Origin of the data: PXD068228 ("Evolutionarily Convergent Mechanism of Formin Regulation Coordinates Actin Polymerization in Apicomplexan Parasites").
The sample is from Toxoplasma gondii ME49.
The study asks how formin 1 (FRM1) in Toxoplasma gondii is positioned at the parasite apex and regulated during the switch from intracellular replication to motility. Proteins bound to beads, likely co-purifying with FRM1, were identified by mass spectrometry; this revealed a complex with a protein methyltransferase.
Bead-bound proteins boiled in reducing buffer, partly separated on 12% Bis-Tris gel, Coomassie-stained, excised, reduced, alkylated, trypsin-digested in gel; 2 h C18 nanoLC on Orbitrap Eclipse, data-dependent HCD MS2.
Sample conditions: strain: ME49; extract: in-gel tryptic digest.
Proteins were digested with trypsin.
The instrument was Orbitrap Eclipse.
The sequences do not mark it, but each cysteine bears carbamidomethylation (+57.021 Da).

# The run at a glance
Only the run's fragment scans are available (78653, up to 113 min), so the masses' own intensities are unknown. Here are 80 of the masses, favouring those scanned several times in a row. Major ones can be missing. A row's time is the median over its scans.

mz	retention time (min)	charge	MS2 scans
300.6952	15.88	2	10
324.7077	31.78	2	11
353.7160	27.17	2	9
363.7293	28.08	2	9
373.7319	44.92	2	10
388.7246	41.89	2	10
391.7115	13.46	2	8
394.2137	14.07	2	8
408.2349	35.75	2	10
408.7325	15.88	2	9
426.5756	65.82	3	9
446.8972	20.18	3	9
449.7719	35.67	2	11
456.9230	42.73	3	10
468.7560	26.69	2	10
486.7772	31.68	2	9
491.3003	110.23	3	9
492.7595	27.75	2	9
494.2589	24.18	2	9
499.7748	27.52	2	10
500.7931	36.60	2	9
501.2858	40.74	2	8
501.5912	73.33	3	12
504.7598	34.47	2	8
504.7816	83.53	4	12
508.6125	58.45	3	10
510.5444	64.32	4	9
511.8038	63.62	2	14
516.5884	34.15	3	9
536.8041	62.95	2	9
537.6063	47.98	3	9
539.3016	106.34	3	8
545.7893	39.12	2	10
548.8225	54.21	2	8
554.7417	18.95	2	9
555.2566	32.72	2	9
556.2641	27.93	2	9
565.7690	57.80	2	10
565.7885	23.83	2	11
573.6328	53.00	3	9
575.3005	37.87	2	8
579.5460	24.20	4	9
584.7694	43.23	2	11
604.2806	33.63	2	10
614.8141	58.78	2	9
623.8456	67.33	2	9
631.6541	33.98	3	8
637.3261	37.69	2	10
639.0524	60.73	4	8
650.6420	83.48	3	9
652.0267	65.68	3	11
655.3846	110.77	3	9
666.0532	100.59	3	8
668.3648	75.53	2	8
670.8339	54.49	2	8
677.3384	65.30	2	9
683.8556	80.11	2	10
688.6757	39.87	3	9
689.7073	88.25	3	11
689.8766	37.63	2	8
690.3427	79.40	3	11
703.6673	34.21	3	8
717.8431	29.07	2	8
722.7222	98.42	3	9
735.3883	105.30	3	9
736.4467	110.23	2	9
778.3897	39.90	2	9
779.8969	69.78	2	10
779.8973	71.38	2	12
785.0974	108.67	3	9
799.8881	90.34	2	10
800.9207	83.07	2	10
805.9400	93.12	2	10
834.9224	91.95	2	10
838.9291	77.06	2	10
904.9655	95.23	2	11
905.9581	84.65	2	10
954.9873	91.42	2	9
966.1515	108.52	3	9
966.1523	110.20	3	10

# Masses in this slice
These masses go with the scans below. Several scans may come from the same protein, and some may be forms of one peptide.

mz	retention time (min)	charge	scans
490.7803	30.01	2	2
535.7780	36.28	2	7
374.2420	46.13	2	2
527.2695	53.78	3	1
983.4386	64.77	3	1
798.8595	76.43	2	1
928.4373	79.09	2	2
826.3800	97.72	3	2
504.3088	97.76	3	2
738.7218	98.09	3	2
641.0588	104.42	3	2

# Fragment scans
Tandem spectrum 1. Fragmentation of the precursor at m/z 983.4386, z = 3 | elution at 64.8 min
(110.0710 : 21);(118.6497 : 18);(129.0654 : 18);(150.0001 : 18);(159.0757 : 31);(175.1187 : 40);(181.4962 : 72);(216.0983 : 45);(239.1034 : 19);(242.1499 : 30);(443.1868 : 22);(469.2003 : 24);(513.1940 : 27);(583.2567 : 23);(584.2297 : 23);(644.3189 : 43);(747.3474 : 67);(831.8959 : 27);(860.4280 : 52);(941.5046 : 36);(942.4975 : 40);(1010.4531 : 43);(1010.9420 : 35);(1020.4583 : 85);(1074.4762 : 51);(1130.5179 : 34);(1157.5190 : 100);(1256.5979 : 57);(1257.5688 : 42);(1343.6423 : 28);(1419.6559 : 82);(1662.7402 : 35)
Ion assignments: y1 +R = 175.1187 | y5 = 747.3474 | y6 +I = 860.4280 | y7 +C = 1020.4583 | y8 +H = 1157.5190 | y9 +V = 1256.5979 | y10 +Y = 1419.6559 | y13 +SGV = 1662.7402 | y13++ = 831.8959 | y17++ = 1010.4531 | y19++ +GA = 1074.4762 | b2 +SA = 159.0757 | b3 +G = 216.0983 | b6-NH3 = 513.1940 | b7-H2O = 583.2567 | b7-NH3 = 584.2297 | internal AG = 129.0654 | Imm-H = 110.0710
Putative peptide: SAGAENAAEGAGQGDSGVYVHCIWEQER (highly likely)

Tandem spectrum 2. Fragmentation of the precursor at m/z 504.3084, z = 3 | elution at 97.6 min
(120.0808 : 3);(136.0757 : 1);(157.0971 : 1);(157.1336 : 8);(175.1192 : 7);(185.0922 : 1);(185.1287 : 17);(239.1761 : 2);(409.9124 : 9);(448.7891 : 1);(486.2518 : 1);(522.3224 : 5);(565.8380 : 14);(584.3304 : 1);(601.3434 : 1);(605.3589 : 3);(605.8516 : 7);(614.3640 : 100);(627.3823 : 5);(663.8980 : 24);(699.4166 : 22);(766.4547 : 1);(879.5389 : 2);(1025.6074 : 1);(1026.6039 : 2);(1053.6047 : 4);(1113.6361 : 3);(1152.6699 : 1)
Ion assignments: y1 +R = 175.1192 | y5 = 627.3823 | y7++ +LR = 448.7891 | y8++ +F = 522.3224 | y9++ +S = 565.8380 | y10++ +P = 614.3640 | y10+++ = 409.9124 | y11++ +V = 663.8980 | y12++ +A = 699.4166 | b2 +LA = 185.1287 | y6-NH3 = 766.4547 | y7-NH3 = 879.5389 | y8-NH3 = 1026.6039 | y9-NH3 = 1113.6361 | y10-H2O++ = 605.3589 | y10-NH3++ = 605.8516 | a2 = 157.1336 | internal PS-CO = 157.0971 | internal PS = 185.0922 | internal PSFLR = 601.3434 | Imm-F = 120.0808
Putative peptide: LAVPSFLRPLLER (almost certain)

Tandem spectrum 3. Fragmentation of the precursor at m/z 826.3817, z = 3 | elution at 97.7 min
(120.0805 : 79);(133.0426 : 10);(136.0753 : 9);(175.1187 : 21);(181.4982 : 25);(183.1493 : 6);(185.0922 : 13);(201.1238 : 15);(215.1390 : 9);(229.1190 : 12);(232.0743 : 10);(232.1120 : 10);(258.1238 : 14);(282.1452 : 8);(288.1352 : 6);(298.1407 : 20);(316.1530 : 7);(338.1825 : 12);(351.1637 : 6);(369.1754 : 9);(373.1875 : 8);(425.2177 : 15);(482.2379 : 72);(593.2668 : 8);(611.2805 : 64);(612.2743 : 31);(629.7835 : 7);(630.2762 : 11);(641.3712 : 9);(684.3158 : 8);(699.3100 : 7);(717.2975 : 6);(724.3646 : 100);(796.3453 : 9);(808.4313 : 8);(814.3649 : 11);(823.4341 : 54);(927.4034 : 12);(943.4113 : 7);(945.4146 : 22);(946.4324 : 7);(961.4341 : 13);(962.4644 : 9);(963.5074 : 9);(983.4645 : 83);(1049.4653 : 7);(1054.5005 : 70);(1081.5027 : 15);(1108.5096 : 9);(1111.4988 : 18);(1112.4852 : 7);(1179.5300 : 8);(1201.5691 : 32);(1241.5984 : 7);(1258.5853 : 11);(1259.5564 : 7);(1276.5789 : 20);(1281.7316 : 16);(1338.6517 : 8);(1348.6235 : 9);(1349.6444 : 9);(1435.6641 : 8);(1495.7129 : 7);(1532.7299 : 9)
Ion assignments: y1 +R = 175.1187 | y2 +Y = 338.1825 | y3 +S = 425.2177 | y4 +G = 482.2379 | y5 +E = 611.2805 | y6 +L = 724.3646 | y7 +V = 823.4341 | y8 +C = 983.4645 | y9 +A = 1054.5005 | y10 +F = 1201.5691 | y11 +F = 1348.6235 | y12 +S = 1435.6641 | y13 +P = 1532.7299 | y20++ = 1081.5027 | b2 +EV = 229.1190 | b3 +S = 316.1530 | b7 = 684.3158 | b10 +SSS = 945.4146 | b13 +PSF = 1276.5789 | y5-H2O = 593.2668 | b3-H2O = 298.1407 | b10-H2O = 927.4034 | b12-H2O = 1111.4988 | a2 = 201.1238 | internal SP = 185.0922 | internal AC = 232.0743 | internal SPP = 282.1452 | internal SPPS = 369.1754 | Imm-F = 120.0805 | Imm-C(cam) = 133.0426 | Imm-Y = 136.0753
Putative peptide: EVSPPSSSSSPSFFACVLEGSYR (almost certain)

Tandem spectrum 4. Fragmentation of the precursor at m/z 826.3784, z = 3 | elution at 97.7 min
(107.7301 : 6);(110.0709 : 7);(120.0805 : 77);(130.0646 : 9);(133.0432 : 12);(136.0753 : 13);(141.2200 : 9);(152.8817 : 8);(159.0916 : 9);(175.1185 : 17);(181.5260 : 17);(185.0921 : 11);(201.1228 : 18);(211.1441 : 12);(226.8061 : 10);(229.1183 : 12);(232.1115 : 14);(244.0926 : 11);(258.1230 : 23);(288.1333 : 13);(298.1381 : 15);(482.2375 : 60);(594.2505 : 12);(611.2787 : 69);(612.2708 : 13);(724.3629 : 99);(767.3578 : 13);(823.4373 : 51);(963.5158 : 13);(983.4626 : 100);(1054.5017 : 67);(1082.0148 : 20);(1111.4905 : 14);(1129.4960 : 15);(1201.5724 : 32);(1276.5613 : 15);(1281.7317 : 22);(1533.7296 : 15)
Same precursor as scan 3 and at about the same time. The peaks in common include scan 3's y1, y4, y5, y6, y7, y8, y9 and y10.
Ion assignments: y1 +R = 175.1185 | y4 +GSY = 482.2375 | y5 +E = 611.2787 | y6 +L = 724.3629 | y7 +V = 823.4373 | y8 +C = 983.4626 | y9 +A = 1054.5017 | y10 +F = 1201.5724 | b2 +EV = 229.1183 | b12 = 1129.4960 | b13 +F = 1276.5613 | y5-NH3 = 594.2505 | b3-H2O = 298.1381 | b12-H2O = 1111.4905 | a2 = 201.1228 | internal SP = 185.0921 | Imm-F = 120.0805 | Imm-C(cam) = 133.0432 | Imm-Y = 136.0753
Putative peptide: EVSPPSSSSSPSFFACVLEGSYR (highly likely)

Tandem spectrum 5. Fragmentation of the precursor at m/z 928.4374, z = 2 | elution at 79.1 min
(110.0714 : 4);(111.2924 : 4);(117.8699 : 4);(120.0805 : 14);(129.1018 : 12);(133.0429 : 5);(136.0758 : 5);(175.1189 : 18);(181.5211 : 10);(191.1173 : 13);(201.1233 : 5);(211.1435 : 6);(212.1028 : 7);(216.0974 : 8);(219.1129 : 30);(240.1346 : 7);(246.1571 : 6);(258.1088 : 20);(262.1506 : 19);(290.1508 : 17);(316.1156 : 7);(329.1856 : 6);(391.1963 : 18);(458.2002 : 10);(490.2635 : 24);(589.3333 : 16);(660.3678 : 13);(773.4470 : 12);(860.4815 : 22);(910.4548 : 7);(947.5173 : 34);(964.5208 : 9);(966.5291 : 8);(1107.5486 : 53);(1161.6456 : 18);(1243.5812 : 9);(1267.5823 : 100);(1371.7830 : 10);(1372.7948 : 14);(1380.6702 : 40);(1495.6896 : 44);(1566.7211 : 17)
Ion assignments: y1 +R = 175.1189 | y2 +S = 262.1506 | y3 +E = 391.1963 | y4 +V = 490.2635 | y5 +V = 589.3333 | y6 +A = 660.3678 | y7 +L = 773.4470 | y8 +S = 860.4815 | y9 +S = 947.5173 | y10 +C = 1107.5486 | y11 +C = 1267.5823 | y12 +L = 1380.6702 | y13 +D = 1495.6896 | y14 +A = 1566.7211 | b2 +FA = 219.1129 | b3 +A = 290.1508 | b5-H2O = 458.2002 | a2 = 191.1173 | internal SL = 201.1233 | internal AAD = 258.1088 | Imm-F = 120.0805 | Imm-C(cam) = 133.0429
Putative peptide: FAAADLCCSSLAVVESR (almost certain)

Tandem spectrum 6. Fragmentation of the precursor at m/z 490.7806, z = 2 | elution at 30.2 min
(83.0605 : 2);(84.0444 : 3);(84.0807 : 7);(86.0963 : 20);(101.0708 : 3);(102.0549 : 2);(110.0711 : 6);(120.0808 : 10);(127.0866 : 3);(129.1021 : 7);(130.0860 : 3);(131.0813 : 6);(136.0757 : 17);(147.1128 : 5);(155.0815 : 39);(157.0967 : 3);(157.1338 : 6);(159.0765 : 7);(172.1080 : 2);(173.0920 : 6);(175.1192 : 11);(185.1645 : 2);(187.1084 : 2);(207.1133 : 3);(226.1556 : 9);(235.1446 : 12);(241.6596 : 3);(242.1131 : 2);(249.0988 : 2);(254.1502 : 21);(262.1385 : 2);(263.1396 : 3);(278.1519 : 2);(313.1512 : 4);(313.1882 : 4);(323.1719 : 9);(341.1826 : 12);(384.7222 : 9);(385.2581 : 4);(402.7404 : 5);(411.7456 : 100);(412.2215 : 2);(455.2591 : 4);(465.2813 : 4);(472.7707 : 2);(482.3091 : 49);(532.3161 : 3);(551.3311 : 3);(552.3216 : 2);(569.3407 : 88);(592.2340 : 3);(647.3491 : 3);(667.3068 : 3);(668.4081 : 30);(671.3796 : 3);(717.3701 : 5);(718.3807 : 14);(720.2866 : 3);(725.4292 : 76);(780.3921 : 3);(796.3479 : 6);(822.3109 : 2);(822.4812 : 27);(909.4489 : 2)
Ion assignments: y1 +R = 175.1192 | y3 +PL = 385.2581 | y4 +P = 482.3091 | y5 +S = 569.3407 | y6 +V = 668.4081 | y7 +G = 725.4292 | y8 +P = 822.4812 | y8++ = 411.7456 | y9++ +S = 455.2591 | b2 +AS = 159.0765 | b4 +PG = 313.1512 | b5 +V = 412.2215 | y4-NH3 = 465.2813 | y5-H2O = 551.3311 | y8-H2O++ = 402.7404 | a2 = 131.0813 | internal PG-CO = 127.0866 | internal GV-CO = 129.1021 | internal PG = 155.0815 | internal GV = 157.0967 | internal VS = 187.1084 | internal SPG = 242.1131 | internal PGV = 254.1502 | internal SPGV = 341.1826 | Imm-L/I = 86.0963
Putative peptide: ASPGVSPPLR (almost certain)

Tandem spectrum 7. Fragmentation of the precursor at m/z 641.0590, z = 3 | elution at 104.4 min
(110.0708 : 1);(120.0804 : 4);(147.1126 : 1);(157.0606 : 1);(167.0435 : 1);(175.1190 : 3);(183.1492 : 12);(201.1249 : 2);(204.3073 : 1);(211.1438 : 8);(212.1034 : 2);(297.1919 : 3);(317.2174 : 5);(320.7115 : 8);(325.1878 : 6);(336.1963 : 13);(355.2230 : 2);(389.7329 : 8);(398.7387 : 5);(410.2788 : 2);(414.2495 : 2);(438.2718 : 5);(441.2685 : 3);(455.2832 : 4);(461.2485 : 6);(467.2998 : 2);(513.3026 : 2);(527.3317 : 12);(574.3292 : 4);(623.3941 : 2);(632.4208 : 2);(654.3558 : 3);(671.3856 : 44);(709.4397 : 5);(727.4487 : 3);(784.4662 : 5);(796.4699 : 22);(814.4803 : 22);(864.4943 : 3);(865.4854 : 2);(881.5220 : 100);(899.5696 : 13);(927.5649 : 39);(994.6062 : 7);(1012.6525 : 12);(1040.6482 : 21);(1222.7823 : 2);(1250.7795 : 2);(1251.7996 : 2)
Ion assignments: y1 +R = 175.1190 | y4 +SQA = 461.2485 | y5 +L = 574.3292 | y6 +P = 671.3856 | y6++ = 336.1963 | y7 +L = 784.4662 | y8 +P = 881.5220 | y8++ = 441.2685 | y9 +L = 994.6062 | b4 = 414.2495 | b5 +L = 527.3317 | b6++ +L = 320.7115 | b7 +S = 727.4487 | b8 +S = 814.4803 | b9 +L = 927.5649 | b10 +L = 1040.6482 | b12 +PL = 1250.7795 | y6-NH3 = 654.3558 | y8-NH3 = 864.4943 | b6-NH3 = 623.3941 | b7-H2O = 709.4397 | b7-H2O++ = 355.2230 | b8-H2O = 796.4699 | b8-H2O++ = 398.7387 | b9-H2O++ = 455.2832 | a9 = 899.5696 | a10 = 1012.6525 | internal LP-CO = 183.1492 | internal LS = 201.1249 | internal LP = 211.1438
Putative peptide: RSGLLLSSLLPLPLSQAR (almost certain)

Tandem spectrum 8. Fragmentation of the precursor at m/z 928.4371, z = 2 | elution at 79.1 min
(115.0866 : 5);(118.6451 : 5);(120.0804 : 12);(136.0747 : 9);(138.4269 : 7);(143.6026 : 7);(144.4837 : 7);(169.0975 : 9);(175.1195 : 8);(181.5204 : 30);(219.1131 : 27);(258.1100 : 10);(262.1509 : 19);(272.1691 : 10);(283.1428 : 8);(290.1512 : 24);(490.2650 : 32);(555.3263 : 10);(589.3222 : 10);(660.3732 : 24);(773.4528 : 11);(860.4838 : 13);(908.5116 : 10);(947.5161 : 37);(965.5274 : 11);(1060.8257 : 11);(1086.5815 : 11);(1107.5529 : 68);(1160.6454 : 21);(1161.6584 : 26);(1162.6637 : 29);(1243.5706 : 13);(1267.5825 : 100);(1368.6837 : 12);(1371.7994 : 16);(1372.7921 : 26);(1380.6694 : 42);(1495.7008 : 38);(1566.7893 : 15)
Same precursor as scan 5 and at about the same time. Recurring here: scan 5's y6, y7, y8, y9, y10, y11, y12 and y13.
Ion assignments: y1 +R = 175.1195 | y2 +S = 262.1509 | y4 +VE = 490.2650 | y6 +AV = 660.3732 | y7 +L = 773.4528 | y8 +S = 860.4838 | y9 +S = 947.5161 | y10 +C = 1107.5529 | y11 +C = 1267.5825 | y12 +L = 1380.6694 | y13 +D = 1495.7008 | b2 +FA = 219.1131 | b3 +A = 290.1512 | internal AAD = 258.1100 | Imm-F = 120.0804
Putative peptide: FAAADLCCSSLAVVESR (almost certain)

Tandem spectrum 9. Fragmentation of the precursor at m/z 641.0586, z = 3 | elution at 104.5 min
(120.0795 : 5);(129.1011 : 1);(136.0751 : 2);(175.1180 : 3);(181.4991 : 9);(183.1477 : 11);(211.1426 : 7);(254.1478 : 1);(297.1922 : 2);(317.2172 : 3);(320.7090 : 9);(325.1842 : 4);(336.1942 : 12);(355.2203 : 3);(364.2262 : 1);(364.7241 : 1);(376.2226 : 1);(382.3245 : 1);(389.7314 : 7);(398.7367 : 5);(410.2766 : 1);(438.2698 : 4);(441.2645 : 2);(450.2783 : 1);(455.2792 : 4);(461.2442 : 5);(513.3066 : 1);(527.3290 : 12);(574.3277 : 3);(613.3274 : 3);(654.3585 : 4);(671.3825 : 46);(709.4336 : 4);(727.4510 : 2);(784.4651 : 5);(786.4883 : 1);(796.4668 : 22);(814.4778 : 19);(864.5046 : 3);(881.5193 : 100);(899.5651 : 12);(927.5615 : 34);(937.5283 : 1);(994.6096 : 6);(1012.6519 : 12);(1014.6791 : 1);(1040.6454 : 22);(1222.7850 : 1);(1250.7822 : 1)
Same precursor as scan 7 and at about the same time. Recurring here: that scan's y4, y5, y6, y6++, y7, y8, y8++ and y9.
Ion assignments: y1 +R = 175.1180 | y4 +SQA = 461.2442 | y5 +L = 574.3277 | y6 +P = 671.3825 | y6++ = 336.1942 | y7 +L = 784.4651 | y8 +P = 881.5193 | y8++ = 441.2645 | y9 +L = 994.6096 | b5 = 527.3290 | b6++ +L = 320.7090 | b7 +S = 727.4510 | b7++ = 364.2262 | b8 +S = 814.4778 | b9 +L = 927.5615 | b10 +L = 1040.6454 | b12 +PL = 1250.7822 | y6-NH3 = 654.3585 | b7-H2O = 709.4336 | b7-H2O++ = 355.2203 | b8-H2O = 796.4668 | b8-H2O++ = 398.7367 | b9-H2O++ = 455.2792 | a9 = 899.5651 | a10 = 1012.6519 | a12 = 1222.7850 | internal LP-CO = 183.1477 | internal LP = 211.1426
Putative peptide: RSGLLLSSLLPLPLSQAR (almost certain)

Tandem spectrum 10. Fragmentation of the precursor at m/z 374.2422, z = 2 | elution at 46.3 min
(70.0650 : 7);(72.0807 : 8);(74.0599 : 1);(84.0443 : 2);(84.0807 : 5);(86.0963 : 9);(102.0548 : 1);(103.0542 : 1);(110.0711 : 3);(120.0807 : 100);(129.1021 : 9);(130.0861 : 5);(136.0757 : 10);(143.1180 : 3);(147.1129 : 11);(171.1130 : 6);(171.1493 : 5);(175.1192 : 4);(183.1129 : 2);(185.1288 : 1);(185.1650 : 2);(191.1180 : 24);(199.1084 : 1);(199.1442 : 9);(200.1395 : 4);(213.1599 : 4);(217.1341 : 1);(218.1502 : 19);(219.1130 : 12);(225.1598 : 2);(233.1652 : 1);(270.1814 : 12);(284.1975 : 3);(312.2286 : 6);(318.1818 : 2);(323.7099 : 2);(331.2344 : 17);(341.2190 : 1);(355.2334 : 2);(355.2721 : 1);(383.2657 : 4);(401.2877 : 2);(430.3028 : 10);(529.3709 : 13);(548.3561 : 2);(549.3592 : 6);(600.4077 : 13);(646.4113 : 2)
Ion assignments: y1 +K = 147.1129 | y2 +A = 218.1502 | y3 +L = 331.2344 | y4 +V = 430.3028 | y5 +V = 529.3709 | y6 +A = 600.4077 | b2 +FA = 219.1130 | b3 +V = 318.1818 | y1-H2O = 129.1021 | y1-NH3 = 130.0861 | y2-H2O = 200.1395 | a2 = 191.1180 | internal AV-CO = 143.1180 | internal AV = 171.1130 | internal VV-CO = 171.1493 | internal LA = 185.1288 | internal VL-CO = 185.1650 | internal VV = 199.1442 | internal VL = 213.1599 | internal AVV = 270.1814 | internal VLA = 284.1975 | internal VVL = 312.2286 | internal AVVL = 383.2657 | Imm-V = 72.0807 | Imm-K-NH3 = 84.0807 | Imm-L/I = 86.0963 | Imm-F = 120.0807
Putative peptide: FAVVLAK (almost certain)

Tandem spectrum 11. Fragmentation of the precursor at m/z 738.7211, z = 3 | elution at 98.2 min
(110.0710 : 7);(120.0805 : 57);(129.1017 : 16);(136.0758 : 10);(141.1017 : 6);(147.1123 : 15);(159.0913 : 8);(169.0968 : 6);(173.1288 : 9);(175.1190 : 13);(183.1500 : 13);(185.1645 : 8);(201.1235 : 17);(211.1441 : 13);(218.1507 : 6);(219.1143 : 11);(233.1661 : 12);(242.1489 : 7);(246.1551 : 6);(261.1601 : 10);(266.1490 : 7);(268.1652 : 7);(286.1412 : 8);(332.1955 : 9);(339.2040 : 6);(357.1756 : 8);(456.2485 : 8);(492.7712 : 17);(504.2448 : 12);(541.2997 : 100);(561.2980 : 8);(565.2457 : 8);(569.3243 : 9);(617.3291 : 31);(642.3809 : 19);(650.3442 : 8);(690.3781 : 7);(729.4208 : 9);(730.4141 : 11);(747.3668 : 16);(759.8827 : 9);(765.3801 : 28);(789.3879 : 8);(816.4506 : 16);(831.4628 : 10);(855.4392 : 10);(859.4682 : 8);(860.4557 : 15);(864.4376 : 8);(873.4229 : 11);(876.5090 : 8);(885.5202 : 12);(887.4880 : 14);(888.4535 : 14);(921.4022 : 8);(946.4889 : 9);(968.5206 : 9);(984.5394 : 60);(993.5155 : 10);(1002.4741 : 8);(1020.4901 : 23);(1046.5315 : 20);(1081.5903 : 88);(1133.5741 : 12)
Ion assignments: y1 +K = 147.1123 | y2 +A = 218.1507 | y6 = 642.3809 | y7 +S = 729.4208 | y8 +S = 816.4506 | y9 +A = 887.4880 | y10 +P = 984.5394 | y10++ = 492.7712 | y11 +P = 1081.5903 | y11++ = 541.2997 | b3 +LGD = 286.1412 | b4 +A = 357.1756 | b5 +V = 456.2485 | b6 +L = 569.3243 | b9 +SGC = 873.4229 | b10 +F = 1020.4901 | b11 +L = 1133.5741 | y1-H2O = 129.1017 | y2-NH3 = 201.1235 | b10-H2O = 1002.4741 | internal PA-CO = 141.1017 | internal PA = 169.0968 | internal LP-CO = 183.1500 | internal LP = 211.1441 | internal FL-CO = 233.1661 | internal FL = 261.1601 | internal PPA = 266.1490 | Imm-F = 120.0805
Putative peptide: LGDAVLSGCFLPPASSPLDVAK (almost certain)

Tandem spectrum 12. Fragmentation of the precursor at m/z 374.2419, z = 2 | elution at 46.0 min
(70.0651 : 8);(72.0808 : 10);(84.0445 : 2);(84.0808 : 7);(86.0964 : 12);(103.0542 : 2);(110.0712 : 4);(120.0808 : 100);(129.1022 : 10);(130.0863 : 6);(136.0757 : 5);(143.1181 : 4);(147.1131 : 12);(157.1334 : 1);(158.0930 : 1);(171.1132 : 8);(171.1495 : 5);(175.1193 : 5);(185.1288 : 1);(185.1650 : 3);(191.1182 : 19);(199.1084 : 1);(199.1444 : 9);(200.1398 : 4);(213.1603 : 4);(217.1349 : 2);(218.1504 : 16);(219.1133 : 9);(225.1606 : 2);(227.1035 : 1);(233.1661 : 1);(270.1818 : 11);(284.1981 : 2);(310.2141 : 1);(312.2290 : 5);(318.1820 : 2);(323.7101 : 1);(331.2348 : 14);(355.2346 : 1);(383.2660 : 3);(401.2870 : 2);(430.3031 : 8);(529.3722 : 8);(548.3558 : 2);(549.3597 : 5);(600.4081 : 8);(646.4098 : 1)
Same precursor as scan 10 and at about the same time. Shared peaks include that scan's b2, b3, y1, y2, y3, y4, y5 and y6.
Ion assignments: y1 +K = 147.1131 | y2 +A = 218.1504 | y3 +L = 331.2348 | y4 +V = 430.3031 | y5 +V = 529.3722 | y6 +A = 600.4081 | b2 +FA = 219.1133 | b3 +V = 318.1820 | y1-H2O = 129.1022 | y1-NH3 = 130.0863 | y2-H2O = 200.1398 | a2 = 191.1182 | internal AV-CO = 143.1181 | internal LA-CO = 157.1334 | internal AV = 171.1132 | internal VV-CO = 171.1495 | internal LA = 185.1288 | internal VL-CO = 185.1650 | internal VV = 199.1444 | internal VL = 213.1603 | internal AVV = 270.1818 | internal VLA = 284.1981 | internal VVL = 312.2290 | internal AVVL = 383.2660 | Imm-V = 72.0808 | Imm-K-NH3 = 84.0808 | Imm-L/I = 86.0964 | Imm-F = 120.0808
Putative peptide: FAVVLAK (almost certain)

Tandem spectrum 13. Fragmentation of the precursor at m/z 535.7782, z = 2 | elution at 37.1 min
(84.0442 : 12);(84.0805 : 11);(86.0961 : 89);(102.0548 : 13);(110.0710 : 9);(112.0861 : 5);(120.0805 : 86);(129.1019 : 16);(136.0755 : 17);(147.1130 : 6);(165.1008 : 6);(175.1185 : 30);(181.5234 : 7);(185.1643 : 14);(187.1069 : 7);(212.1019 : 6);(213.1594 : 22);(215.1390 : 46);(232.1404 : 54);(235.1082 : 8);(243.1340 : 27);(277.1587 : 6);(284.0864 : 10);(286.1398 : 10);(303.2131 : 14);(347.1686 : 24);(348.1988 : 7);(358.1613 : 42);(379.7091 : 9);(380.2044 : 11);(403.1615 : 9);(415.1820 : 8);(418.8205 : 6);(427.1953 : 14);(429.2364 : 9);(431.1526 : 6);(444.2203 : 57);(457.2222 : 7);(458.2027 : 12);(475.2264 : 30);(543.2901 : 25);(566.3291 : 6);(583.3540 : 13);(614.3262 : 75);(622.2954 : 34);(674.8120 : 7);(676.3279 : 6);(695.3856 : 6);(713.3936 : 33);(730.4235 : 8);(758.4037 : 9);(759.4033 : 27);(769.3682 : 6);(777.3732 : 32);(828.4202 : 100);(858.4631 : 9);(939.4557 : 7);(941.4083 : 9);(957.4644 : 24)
Ion assignments: y1 +R = 175.1185 | y2 +G = 232.1404 | y3 +D = 347.1686 | y4 +P = 444.2203 | y5 +V = 543.2901 | y6 +A = 614.3262 | y7 +V = 713.3936 | y8 +D = 828.4202 | y9 +E = 957.4644 | b2 +IE = 243.1340 | b3 +D = 358.1613 | y4-NH3 = 427.1953 | y7-H2O = 695.3856 | y7-H2O++ = 348.1988 | y9-H2O = 939.4557 | a2 = 215.1390 | internal DVA = 286.1398 | internal EDVA = 415.1820 | Imm-E-H2O = 84.0442 | Imm-L/I = 86.0961 | Imm-E = 102.0548 | Imm-R-NH3 = 112.0861
Putative peptide: IEDVAVPDGR (almost certain)

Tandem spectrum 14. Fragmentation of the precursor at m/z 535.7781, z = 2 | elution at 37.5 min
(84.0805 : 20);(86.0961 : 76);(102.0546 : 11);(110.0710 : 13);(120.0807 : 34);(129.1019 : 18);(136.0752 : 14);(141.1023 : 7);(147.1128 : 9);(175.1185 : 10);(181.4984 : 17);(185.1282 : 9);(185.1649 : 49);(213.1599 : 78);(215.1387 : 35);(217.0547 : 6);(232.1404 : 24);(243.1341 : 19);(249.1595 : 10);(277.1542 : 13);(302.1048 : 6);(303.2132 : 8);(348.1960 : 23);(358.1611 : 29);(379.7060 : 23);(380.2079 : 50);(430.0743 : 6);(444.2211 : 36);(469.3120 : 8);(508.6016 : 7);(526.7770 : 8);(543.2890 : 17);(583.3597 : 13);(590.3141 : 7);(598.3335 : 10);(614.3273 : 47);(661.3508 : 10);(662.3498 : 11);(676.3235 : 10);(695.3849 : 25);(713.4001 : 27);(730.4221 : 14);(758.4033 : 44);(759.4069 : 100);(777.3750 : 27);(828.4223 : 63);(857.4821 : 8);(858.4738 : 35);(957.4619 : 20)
Same precursor as scan 13 and at about the same time. Shared peaks include scan 13's y1, y2, y4, y5, y6, y7, y8 and y9.
Ion assignments: y1 +R = 175.1185 | y2 +G = 232.1404 | y4 +PD = 444.2211 | y5 +V = 543.2890 | y6 +A = 614.3273 | y7 +V = 713.4001 | y8 +D = 828.4223 | y9 +E = 957.4619 | b2 +IE = 243.1341 | b3 +D = 358.1611 | y7-H2O = 695.3849 | y7-H2O++ = 348.1960 | a2 = 215.1387 | p-H2O++ = 526.7770 | Imm-L/I = 86.0961 | Imm-E = 102.0546
Putative peptide: IEDVAVPDGR (almost certain)

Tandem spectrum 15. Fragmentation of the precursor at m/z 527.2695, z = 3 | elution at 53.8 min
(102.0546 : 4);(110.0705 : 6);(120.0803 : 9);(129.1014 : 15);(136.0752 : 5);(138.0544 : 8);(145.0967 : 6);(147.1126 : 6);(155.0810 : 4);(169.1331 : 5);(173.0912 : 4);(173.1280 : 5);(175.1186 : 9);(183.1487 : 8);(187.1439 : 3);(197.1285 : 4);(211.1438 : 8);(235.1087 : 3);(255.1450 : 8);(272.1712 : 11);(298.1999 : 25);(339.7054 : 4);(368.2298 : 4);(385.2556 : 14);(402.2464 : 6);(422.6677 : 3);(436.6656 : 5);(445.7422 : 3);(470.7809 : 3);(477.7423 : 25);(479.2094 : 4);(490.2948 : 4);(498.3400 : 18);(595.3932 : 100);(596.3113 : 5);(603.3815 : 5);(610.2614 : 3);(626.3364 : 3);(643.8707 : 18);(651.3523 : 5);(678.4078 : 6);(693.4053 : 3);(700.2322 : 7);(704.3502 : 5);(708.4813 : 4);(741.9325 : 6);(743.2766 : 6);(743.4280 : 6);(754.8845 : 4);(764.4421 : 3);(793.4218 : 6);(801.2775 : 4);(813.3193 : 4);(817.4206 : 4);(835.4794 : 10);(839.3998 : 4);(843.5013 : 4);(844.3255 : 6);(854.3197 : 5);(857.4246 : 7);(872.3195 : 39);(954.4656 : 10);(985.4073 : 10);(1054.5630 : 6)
Ion assignments: y1 +R = 175.1186 | y2 +P = 272.1712 | y3 +L = 385.2556 | y4 +L = 498.3400 | y5 +P = 595.3932 | y5++ = 298.1999 | y6 +L = 708.4813 | y9 +GCE = 1054.5630 | y10++ +H = 596.3113 | y12++ +SE = 704.3502 | y13++ +T = 754.8845 | b2 +AT = 173.0912 | b7 = 743.2766 | b8 +E = 872.3195 | b8++ = 436.6656 | b9 +L = 985.4073 | y2-NH3 = 255.1450 | y3-NH3 = 368.2298 | b2-H2O = 155.0810 | b8-H2O = 854.3197 | a2 = 145.0967 | a8 = 844.3255 | internal LP-CO = 183.1487 | internal LP = 211.1438 | Imm-E = 102.0546 | Imm-H = 110.0705
Putative peptide: ATSEHGCELPLLPR (almost certain)

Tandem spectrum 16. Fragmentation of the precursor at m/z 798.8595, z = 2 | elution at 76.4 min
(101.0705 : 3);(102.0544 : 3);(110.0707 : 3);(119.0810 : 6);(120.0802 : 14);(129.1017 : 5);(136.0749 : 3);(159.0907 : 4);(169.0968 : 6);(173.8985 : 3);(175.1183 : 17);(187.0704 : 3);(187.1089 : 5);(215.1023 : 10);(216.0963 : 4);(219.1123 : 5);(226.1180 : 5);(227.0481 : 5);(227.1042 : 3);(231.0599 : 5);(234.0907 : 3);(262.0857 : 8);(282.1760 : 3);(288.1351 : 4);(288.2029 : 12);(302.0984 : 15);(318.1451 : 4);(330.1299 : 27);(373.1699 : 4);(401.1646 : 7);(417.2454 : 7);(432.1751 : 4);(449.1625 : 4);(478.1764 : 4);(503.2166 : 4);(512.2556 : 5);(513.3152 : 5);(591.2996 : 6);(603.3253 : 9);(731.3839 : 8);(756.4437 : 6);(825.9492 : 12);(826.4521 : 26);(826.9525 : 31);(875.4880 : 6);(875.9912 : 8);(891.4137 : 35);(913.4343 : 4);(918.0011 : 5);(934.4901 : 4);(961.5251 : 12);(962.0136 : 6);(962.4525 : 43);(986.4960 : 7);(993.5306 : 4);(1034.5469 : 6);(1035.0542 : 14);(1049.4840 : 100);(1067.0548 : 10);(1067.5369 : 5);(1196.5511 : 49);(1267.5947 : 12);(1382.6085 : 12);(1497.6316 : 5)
Ion assignments: y1 +R = 175.1183 | y2 +I = 288.2029 | y3 +E = 417.2454 | y4 +W = 603.3253 | y5 +Q = 731.3839 | y6 +C = 891.4137 | y7 +A = 962.4525 | y8 +S = 1049.4840 | y9 +F = 1196.5511 | y10 +A = 1267.5947 | y11 +D = 1382.6085 | y12 +D = 1497.6316 | b2 +VD = 215.1023 | b3 +D = 330.1299 | b4 +A = 401.1646 | a2 = 187.1089 | a4 = 373.1699 | internal DA = 187.0704 | internal AF = 219.1123 | internal DD = 231.0599 | internal DDA = 302.0984 | Imm-Q = 101.0705 | Imm-E = 102.0544 | Imm-F = 120.0802 | Imm-W = 159.0907
Putative peptide: VDDAFSACQWEIR (almost certain)

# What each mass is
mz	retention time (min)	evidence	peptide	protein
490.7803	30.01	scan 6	ASPGVSPPLR	WD domain, G-beta repeat-containing protein (A0A125YYT5)
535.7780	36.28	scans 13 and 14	IEDVAVPDGR	WD domain, G-beta repeat-containing protein (A0A125YYT5)
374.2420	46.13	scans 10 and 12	FAVVLAK	WD domain, G-beta repeat-containing protein (A0A125YYT5)
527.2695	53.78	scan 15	ATSEHGCELPLLPR	WD domain, G-beta repeat-containing protein (A0A125YYT5)
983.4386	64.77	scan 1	SAGAENAAEGAGQGDSGVYVHCIWEQER	WD domain, G-beta repeat-containing protein (A0A125YYT5)
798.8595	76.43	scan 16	VDDAFSACQWEIR	WD domain, G-beta repeat-containing protein (A0A125YYT5)
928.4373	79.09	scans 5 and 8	FAAADLCCSSLAVVESR	WD domain, G-beta repeat-containing protein (A0A125YYT5)
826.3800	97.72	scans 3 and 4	EVSPPSSSSSPSFFACVLEGSYR	WD domain, G-beta repeat-containing protein (A0A125YYT5)
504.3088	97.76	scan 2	LAVPSFLRPLLER	WD domain, G-beta repeat-containing protein (A0A125YYT5)
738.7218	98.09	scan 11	LGDAVLSGCFLPPASSPLDVAK	WD domain, G-beta repeat-containing protein (A0A125YYT5)
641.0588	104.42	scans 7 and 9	RSGLLLSSLLPLPLSQAR	WD domain, G-beta repeat-containing protein (A0A125YYT5)

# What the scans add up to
- Scans 1, 2, 3, 4, 5, 6, 7, 8, 9, 10, 11, 12, 13, 14, 15 and 16: 11 peptides of WD domain, G-beta repeat-containing protein (TGME49_315140, A0A125YYT5). These scans cover residues 677-686, 704-721, 729-741, 800-829, 847-856, 919-941, 1083-1089, 1161-1174, 1180-1207 and 1210-1231 of its 1462 residues.